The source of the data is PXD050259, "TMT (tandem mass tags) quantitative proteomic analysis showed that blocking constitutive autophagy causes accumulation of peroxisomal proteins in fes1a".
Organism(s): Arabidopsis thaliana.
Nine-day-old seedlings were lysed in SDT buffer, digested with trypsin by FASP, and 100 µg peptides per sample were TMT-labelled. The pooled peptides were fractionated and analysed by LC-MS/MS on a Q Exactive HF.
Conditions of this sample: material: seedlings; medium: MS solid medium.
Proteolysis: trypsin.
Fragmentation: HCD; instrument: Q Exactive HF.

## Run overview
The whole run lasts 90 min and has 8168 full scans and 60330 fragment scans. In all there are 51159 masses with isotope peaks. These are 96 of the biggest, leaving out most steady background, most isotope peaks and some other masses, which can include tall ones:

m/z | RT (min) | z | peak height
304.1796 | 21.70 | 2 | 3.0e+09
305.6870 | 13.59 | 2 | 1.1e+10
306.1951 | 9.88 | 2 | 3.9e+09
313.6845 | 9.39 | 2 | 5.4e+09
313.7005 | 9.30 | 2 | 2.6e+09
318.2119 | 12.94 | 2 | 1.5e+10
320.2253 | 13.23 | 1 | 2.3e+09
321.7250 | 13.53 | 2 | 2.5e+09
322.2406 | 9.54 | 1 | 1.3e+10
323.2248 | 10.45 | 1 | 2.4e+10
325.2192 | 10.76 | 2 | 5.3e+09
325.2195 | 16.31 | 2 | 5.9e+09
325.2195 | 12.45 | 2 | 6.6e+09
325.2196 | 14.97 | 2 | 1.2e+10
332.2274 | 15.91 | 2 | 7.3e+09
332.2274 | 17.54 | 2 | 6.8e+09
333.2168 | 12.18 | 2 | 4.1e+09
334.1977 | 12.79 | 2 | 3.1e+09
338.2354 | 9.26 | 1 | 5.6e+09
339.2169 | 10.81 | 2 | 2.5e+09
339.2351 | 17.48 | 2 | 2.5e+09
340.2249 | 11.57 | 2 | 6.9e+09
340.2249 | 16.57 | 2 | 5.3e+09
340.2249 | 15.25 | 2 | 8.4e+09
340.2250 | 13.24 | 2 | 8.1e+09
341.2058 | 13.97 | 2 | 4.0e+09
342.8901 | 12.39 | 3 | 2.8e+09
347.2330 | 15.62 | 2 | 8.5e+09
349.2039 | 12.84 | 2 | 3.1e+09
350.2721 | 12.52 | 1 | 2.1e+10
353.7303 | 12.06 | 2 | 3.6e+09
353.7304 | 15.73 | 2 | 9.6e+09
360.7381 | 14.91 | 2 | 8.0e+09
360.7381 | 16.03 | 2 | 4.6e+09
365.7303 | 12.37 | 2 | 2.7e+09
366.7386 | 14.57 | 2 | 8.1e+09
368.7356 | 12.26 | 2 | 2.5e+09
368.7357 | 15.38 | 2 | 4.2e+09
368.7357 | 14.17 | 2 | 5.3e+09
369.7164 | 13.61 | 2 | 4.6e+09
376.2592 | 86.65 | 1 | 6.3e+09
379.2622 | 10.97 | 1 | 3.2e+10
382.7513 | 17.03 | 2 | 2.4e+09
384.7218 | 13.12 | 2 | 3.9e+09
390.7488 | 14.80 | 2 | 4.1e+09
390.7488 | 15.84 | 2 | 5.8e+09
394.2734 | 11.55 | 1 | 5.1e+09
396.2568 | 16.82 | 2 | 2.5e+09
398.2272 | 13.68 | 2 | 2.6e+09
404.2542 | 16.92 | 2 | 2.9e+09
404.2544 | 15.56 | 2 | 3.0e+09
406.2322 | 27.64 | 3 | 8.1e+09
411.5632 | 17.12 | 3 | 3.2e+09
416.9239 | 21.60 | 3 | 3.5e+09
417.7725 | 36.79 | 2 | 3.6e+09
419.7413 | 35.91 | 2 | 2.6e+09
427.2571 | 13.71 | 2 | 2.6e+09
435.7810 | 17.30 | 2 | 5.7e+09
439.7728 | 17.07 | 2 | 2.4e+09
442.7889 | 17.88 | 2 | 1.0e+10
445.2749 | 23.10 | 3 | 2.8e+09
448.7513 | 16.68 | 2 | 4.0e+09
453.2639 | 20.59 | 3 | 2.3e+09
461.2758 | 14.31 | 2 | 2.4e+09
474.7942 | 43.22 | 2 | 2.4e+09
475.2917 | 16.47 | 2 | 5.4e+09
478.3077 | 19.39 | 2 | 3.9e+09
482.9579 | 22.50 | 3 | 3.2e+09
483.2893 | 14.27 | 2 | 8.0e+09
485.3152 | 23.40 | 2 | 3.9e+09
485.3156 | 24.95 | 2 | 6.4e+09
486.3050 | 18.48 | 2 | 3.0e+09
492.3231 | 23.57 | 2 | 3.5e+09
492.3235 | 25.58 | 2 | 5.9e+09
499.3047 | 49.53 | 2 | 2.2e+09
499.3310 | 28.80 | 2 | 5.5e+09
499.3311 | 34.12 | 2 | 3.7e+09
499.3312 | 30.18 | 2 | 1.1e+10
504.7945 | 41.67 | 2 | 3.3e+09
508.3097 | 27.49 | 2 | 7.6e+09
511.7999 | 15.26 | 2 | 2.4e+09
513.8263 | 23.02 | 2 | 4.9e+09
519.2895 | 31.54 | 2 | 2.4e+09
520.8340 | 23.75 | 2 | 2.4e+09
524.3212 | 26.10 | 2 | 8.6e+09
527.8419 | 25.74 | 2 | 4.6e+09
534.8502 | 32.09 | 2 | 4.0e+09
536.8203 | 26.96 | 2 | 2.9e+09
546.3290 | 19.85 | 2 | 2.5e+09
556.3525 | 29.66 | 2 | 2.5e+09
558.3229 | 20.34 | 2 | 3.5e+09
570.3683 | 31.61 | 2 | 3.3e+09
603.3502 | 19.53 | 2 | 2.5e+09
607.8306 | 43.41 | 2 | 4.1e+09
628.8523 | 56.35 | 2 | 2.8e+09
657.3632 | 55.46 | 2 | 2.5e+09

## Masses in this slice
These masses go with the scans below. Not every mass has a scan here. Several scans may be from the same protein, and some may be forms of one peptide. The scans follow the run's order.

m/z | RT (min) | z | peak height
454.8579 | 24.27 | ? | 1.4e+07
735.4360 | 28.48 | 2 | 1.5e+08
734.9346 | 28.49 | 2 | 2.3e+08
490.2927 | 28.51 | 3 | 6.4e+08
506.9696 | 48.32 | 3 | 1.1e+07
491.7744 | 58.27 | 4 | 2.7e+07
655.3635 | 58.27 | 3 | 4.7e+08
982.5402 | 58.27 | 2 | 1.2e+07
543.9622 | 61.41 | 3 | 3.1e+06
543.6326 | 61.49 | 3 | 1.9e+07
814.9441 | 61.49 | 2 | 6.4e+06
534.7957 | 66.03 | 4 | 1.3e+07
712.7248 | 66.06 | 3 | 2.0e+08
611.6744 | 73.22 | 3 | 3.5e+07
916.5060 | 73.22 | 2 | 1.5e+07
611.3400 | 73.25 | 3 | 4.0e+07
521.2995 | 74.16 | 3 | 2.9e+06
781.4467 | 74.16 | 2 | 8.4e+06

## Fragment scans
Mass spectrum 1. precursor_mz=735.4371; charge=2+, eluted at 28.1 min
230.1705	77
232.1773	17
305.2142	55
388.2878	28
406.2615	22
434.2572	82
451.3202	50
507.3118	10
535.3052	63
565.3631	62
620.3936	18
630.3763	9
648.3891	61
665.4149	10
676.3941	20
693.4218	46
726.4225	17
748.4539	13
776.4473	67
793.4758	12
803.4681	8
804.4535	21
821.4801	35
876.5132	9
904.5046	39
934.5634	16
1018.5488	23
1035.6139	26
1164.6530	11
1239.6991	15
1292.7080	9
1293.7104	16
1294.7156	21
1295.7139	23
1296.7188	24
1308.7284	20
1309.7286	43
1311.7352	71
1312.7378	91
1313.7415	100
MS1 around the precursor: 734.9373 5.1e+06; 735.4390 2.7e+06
Labelled peaks: 451.32: y1, 565.36: y2, 693.42: y3, 821.48: y4, 934.56: y5, 1035.61: y6, 434.26: b1, 535.31: b2, 648.39: b3, 776.45: b4, 904.50: b5, 1018.55: b6, 676.39: y3-NH3, 803.47: y4-H2O, 804.45: y4-NH3, 630.38: b3-H2O, 406.26: a1, 507.31: a2, 620.39: a3, 748.45: a4, 876.51: a5, 726.42: precursor-NH3(2+), 305.21: tag ion
First choice: [+304.2071]-ETLQQNK[+304.2071] picked at isotope +1
Probability: 0.99

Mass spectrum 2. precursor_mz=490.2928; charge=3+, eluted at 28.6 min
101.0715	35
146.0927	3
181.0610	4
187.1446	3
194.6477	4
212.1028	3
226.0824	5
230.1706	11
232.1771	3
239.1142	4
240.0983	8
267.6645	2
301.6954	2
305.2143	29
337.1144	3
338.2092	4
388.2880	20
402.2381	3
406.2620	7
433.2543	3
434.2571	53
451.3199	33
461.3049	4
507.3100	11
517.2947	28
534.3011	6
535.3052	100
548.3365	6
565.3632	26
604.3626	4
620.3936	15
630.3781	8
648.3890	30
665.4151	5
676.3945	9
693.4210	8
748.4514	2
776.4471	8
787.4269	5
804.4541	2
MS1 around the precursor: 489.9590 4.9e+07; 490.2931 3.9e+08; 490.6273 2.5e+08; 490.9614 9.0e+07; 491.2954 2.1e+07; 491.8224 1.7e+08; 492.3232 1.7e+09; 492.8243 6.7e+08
Labelled peaks: 451.32: y1, 565.36: y2, 693.42: y3, 434.26: b1, 535.31: b2, 648.39: b3, 776.45: b4, 548.34: y2-NH3, 676.39: y3-NH3, 804.45: y4-NH3, 517.29: b2-H2O, 630.38: b3-H2O, 406.26: a1, 507.31: a2, 620.39: a3, 748.45: a4, 101.07: immonium Q, 305.21: tag ion
First choice: [+304.2071]-ETLQQNK[+304.2071]
Probability: 0.99

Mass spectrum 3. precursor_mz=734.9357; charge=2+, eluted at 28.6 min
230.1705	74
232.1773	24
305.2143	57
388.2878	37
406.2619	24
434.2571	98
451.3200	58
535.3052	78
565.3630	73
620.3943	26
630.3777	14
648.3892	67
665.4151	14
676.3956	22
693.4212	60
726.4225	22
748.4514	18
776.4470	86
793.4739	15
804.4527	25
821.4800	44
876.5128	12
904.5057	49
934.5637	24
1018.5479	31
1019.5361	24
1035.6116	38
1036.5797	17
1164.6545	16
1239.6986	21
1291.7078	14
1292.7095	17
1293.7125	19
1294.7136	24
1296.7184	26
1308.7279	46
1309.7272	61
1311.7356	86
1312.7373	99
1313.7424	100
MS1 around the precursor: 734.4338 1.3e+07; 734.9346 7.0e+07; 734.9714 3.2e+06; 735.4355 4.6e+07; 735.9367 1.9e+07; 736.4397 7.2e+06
Same neutral mass as scan 2, at another charge and at about the same time. Recurring here: scan 2's b1, b2, b3, b4, y1, y2 and y3.
Labelled peaks: 451.32: y1, 565.36: y2, 693.42: y3, 821.48: y4, 934.56: y5, 1035.61: y6, 434.26: b1, 535.31: b2, 648.39: b3, 776.45: b4, 904.51: b5, 1018.55: b6, 676.40: y3-NH3, 804.45: y4-NH3, 630.38: b3-H2O, 406.26: a1, 620.39: a3, 748.45: a4, 876.51: a5, 726.42: precursor-NH3(2+), 305.21: tag ion
First choice: [+304.2071]-ETLQQNK[+304.2071]
Probability: 0.99

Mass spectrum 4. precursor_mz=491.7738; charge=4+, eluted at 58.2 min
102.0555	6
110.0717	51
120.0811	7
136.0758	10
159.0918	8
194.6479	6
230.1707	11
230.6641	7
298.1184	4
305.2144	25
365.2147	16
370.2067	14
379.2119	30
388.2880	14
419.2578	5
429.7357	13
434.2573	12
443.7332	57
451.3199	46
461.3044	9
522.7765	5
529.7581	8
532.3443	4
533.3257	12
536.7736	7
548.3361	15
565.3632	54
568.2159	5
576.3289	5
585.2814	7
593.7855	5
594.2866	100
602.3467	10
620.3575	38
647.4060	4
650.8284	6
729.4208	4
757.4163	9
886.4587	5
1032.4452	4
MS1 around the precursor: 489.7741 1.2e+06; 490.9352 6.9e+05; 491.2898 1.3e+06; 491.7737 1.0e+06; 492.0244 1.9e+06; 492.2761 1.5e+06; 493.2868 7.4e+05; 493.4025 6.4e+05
Labelled peaks: 451.32: y1, 565.36: y2, 434.26: b1, 533.33: b2, 620.36: b3, 757.42: b4, 379.21: b4(2+), 886.46: b5, 443.73: b5(2+), 536.77: b6(2+), 594.29: b7(2+), 650.83: b8(2+), 548.34: y2-NH3, 647.41: y3-NH3, 602.35: b3-H2O, 370.21: b4-H2O(2+), 585.28: b7-H2O(2+), 729.42: a4, 568.22: internal HEWD, 102.06: immonium E, 110.07: immonium H, 159.09: immonium W, 305.21: tag ion
First choice: [+304.2071]-EVSHEWDLVNK[+304.2071]
Probability: 0.99

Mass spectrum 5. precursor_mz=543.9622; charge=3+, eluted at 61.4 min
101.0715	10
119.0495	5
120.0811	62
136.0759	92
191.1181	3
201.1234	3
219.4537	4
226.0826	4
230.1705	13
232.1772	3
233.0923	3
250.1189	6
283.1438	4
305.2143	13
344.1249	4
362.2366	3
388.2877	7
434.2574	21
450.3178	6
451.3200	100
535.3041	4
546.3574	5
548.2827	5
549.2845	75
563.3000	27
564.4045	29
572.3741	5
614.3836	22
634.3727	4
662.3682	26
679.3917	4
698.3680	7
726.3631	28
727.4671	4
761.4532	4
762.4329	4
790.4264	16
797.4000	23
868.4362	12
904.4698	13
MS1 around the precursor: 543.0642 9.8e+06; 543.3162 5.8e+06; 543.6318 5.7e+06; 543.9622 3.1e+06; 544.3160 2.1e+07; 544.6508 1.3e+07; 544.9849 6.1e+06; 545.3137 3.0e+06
Labelled peaks: 451.32: y1, 614.38: y2, 761.45: y3, 434.26: b1, 563.30: b2, 726.36: b3, 797.40: b4, 868.44: b5, 535.30: a2, 698.37: a3, 120.08: immonium F, 136.08: immonium Y, 305.21: tag ion
First choice: [+304.2071]-EEYAAFYK[+304.2071] picked at isotope +1
Probability: 0.90

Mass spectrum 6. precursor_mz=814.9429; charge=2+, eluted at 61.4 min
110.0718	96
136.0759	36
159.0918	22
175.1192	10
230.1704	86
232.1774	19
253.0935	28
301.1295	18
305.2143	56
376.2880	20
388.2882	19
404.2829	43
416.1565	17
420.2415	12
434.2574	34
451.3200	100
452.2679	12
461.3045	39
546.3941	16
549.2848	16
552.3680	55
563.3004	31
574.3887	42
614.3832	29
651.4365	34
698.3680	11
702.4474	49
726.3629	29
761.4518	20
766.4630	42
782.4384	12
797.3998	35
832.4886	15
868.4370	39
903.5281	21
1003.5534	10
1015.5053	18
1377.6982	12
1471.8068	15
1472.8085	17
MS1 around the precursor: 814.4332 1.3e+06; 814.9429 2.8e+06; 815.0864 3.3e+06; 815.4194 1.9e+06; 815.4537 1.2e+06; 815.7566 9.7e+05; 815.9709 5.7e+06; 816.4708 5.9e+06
Labelled peaks: 451.32: y1, 614.38: y2, 761.45: y3, 832.49: y4, 903.53: y5, 452.27: y5(2+), 434.26: b1, 563.30: b2, 726.36: b3, 797.40: b4, 868.44: b5, 1015.51: b6, 698.37: a3, 136.08: immonium Y, 305.21: tag ion
First choice: [+304.2071]-EEYAAFYK[+304.2071]
Probability: 0.99
Probable co-eluting peptide: [+304.2071]-VGIQWDDGSDYHDVTK[+304.2071], 3+, precursor 815.09. Ions: 461.30: b2, 552.37: y2, 574.39: b3, 651.44: y3, 702.45: b4, 766.46: y4, 1003.55: b6

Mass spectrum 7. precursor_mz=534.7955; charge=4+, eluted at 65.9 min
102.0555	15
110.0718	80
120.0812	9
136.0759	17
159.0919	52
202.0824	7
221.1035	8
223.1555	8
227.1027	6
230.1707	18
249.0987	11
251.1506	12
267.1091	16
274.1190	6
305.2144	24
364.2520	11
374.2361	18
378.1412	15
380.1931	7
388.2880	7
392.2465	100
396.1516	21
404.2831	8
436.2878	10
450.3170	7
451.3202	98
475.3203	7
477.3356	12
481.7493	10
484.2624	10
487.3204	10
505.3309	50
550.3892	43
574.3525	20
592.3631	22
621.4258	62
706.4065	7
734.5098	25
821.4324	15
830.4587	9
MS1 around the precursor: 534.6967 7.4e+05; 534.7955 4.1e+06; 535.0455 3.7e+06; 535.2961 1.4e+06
Labelled peaks: 451.32: y1, 550.39: y2, 621.43: y3, 734.51: y4, 436.29: y5(2+), 392.25: b1, 505.33: b2, 592.36: b3, 706.41: b4, 821.43: b5, 487.32: b2-H2O, 574.35: b3-H2O, 364.25: a1, 477.34: a2, 202.08: internal SN, 223.16: internal HL-CO, 249.10: internal EH-H2O, 251.15: internal HL, 267.11: internal EH, 378.14: internal EEH-H2O, 380.19: internal EHL, 396.15: internal EEH, 102.06: immonium E, 110.07: immonium H, 159.09: immonium W, 305.21: tag ion
First choice: [+304.2071]-SLSNDWEEHLAVK[+304.2071]
Probability: 0.99

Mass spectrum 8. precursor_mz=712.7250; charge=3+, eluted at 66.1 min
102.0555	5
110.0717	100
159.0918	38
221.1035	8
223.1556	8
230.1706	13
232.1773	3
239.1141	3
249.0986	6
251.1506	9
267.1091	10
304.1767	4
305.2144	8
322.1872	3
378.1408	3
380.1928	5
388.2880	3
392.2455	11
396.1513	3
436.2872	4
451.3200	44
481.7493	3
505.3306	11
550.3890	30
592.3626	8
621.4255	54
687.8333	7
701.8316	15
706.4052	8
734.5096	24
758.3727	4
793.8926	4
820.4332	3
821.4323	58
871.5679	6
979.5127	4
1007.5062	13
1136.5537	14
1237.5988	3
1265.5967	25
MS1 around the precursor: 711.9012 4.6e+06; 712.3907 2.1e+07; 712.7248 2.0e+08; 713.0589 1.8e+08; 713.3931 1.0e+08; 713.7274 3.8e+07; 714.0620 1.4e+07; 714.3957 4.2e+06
Same neutral mass as scan 7, at another charge and at about the same time. The peaks in common include scan 7's b3, b4, b5, y1, y2, y3, y4 and y5(2+).
Labelled peaks: 451.32: y1, 550.39: y2, 621.43: y3, 734.51: y4, 871.57: y5, 436.29: y5(2+), 392.25: b1, 505.33: b2, 592.36: b3, 706.41: b4, 821.43: b5, 1007.51: b6, 1136.55: b7, 1265.60: b8, 701.83: b9(2+), 758.37: b10(2+), 793.89: b11(2+), 979.51: a6, 1237.60: a8, 223.16: internal HL-CO, 239.11: internal EH-CO, 249.10: internal EH-H2O, 251.15: internal HL, 267.11: internal EH, 322.19: internal HLA, 378.14: internal EEH-H2O, 380.19: internal EHL, 396.15: internal EEH, 102.06: immonium E, 110.07: immonium H, 159.09: immonium W, 305.21: tag ion
First choice: [+304.2071]-SLSNDWEEHLAVK[+304.2071]
Probability: 0.99

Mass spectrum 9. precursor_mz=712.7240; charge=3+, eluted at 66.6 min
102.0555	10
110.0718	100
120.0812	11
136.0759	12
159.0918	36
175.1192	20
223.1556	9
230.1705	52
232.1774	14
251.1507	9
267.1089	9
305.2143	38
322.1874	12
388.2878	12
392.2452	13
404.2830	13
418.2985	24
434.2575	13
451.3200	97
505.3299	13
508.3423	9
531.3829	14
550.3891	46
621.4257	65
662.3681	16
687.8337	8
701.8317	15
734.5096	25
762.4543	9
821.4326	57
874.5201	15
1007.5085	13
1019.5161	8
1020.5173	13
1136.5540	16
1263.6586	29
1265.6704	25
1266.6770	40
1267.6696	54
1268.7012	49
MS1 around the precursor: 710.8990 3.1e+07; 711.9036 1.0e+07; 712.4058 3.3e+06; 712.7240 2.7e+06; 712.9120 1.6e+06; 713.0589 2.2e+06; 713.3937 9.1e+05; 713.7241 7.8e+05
Same neutral mass as scan 7, at another charge. Shared peaks include that scan's b1, b2, b5, y1, y2, y3 and y4.
Labelled peaks: 451.32: y1, 550.39: y2, 621.43: y3, 734.51: y4, 392.25: b1, 505.33: b2, 821.43: b5, 1007.51: b6, 1136.55: b7, 701.83: b9(2+), 223.16: internal HL-CO, 251.15: internal HL, 267.11: internal EH, 322.19: internal HLA, 102.06: immonium E, 110.07: immonium H, 159.09: immonium W, 305.21: tag ion
First choice: [+304.2071]-SLSNDWEEHLAVK[+304.2071]
Probability: 0.99

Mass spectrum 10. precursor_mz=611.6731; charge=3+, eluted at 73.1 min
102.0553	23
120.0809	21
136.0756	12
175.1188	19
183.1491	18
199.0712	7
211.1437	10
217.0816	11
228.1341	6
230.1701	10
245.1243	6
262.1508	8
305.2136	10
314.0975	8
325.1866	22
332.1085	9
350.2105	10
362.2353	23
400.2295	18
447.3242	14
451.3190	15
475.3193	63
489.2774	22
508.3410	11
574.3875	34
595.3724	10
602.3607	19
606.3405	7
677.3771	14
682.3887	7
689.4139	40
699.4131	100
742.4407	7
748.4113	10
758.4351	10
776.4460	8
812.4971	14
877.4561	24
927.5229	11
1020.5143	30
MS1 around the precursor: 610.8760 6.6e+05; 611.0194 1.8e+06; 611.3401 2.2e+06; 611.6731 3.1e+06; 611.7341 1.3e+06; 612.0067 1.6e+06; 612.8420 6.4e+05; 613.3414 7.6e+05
Labelled peaks: 175.12: y1, 262.15: y2, 489.28: y4, 602.36: y5, 699.41: y6, 350.21: y6(2+), 812.50: y7, 927.52: y8, 362.24: b1, 475.32: b2, 574.39: b3, 689.41: b4, 776.45: b5, 1020.51: b7, 245.12: y2-NH3, 682.39: y6-NH3, 758.44: b5-H2O, 447.32: a2, 183.15: internal LP-CO, 199.07: internal SE-H2O, 211.14: internal LP, 217.08: internal SE, 228.13: internal LN, 314.10: internal DSE-H2O, 325.19: internal PLN, 332.11: internal DSE, 102.06: immonium E, 305.21: tag ion
First choice: [+304.2071]-GIVDSEDLPLNISR picked at isotope +1
Probability: 0.99

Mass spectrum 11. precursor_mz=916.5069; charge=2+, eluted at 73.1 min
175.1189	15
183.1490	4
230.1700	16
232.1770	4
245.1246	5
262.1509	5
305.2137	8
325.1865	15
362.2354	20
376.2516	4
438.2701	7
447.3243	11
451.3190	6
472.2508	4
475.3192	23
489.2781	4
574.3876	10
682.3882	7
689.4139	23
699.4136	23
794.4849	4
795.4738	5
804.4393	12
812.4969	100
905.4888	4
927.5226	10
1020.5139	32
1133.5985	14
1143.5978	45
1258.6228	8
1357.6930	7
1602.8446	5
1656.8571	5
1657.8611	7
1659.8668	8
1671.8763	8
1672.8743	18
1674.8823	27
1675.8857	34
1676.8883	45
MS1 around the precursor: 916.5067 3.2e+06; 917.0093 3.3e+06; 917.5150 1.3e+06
Labelled peaks: 175.12: y1, 262.15: y2, 489.28: y4, 699.41: y6, 812.50: y7, 927.52: y8, 1143.60: y10, 1258.62: y11, 1357.69: y12, 362.24: b1, 475.32: b2, 574.39: b3, 689.41: b4, 905.49: b6, 1020.51: b7, 1133.60: b8, 245.12: y2-NH3, 472.25: y4-NH3, 682.39: y6-NH3, 794.48: y7-H2O, 795.47: y7-NH3, 447.32: a2, 325.19: internal PLN, 438.27: internal LPLN, 305.21: tag ion
First choice: [+304.2071]-GIVDSEDLPLNISR
Probability: 0.99

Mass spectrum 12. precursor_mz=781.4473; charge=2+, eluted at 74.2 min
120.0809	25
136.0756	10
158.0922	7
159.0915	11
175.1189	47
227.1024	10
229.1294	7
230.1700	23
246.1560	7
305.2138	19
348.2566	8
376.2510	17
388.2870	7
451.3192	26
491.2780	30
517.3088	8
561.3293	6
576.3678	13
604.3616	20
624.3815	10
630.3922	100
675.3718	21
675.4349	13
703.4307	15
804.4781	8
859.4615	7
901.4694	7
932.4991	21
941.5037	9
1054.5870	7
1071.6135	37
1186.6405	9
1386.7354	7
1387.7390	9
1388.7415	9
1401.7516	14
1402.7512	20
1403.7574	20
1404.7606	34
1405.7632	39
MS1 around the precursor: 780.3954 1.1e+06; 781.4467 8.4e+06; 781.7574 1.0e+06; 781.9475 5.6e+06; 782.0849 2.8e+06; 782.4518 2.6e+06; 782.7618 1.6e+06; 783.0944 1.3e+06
Labelled peaks: 175.12: y1, 246.16: y2, 517.31: y5, 630.39: y6, 859.46: y8, 1071.61: y10, 1186.64: y11, 376.25: b1, 491.28: b2, 604.36: b3, 703.43: b4, 932.50: b6, 158.09: y1-NH3, 229.13: y2-NH3, 941.50: y9-NH3, 1054.59: y10-NH3, 348.26: a1, 576.37: a3, 675.43: a4, 305.21: tag ion
First choice: [+304.2071]-ADLVNN[+0.9840]LGTIAR
Probability: 0.99

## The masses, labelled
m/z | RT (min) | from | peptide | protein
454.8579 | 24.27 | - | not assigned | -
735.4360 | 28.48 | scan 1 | [+304.2071]-ETLQQNK[+304.2071] picked at isotope +1 | HSP90-2 (or a close relative)
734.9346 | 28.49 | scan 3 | [+304.2071]-ETLQQNK[+304.2071] | HSP90-2 (or a close relative)
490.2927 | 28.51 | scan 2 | [+304.2071]-ETLQQNK[+304.2071] | HSP90-2 (or a close relative)
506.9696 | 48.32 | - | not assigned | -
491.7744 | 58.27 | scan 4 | [+304.2071]-EVSHEWDLVNK[+304.2071] | HSP90-2 (or a close relative)
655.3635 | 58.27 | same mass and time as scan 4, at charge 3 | [+304.2071]-EVSHEWDLVNK[+304.2071] | HSP90-2 (or a close relative)
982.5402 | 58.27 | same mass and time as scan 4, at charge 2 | [+304.2071]-EVSHEWDLVNK[+304.2071] | HSP90-2 (or a close relative)
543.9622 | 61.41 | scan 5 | [+304.2071]-EEYAAFYK[+304.2071] picked at isotope +1 | HSP90-2 (or a close relative)
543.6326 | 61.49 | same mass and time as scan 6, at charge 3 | [+304.2071]-EEYAAFYK[+304.2071] | HSP90-2 (or a close relative)
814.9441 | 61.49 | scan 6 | [+304.2071]-EEYAAFYK[+304.2071] | HSP90-2 (or a close relative)
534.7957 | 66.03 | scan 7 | [+304.2071]-SLSNDWEEHLAVK[+304.2071] | HSP90-2 (or a close relative)
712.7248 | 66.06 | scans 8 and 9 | [+304.2071]-SLSNDWEEHLAVK[+304.2071] | HSP90-2 (or a close relative)
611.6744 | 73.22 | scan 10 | [+304.2071]-GIVDSEDLPLNISR picked at isotope +1 | HSP90-2 (or a close relative)
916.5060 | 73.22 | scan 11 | [+304.2071]-GIVDSEDLPLNISR | HSP90-2 (or a close relative)
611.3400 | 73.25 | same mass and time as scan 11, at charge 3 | [+304.2071]-GIVDSEDLPLNISR | HSP90-2 (or a close relative)
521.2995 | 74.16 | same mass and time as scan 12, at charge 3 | [+304.2071]-ADLVNN[+0.9840]LGTIAR | HSP90-2 (or a close relative)
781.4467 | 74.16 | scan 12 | [+304.2071]-ADLVNN[+0.9840]LGTIAR | HSP90-2 (or a close relative)

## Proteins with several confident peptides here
- Scans 1, 2, 3, 4, 5, 6, 7, 8, 9, 10, 11 and 12: 6 peptides of Heat shock protein 90-2 (HSP90-2, P55737). These scans cover residues 88-99, 253-263, 278-298 and 358-378 of its 699 residues. Each could also come from a close relative.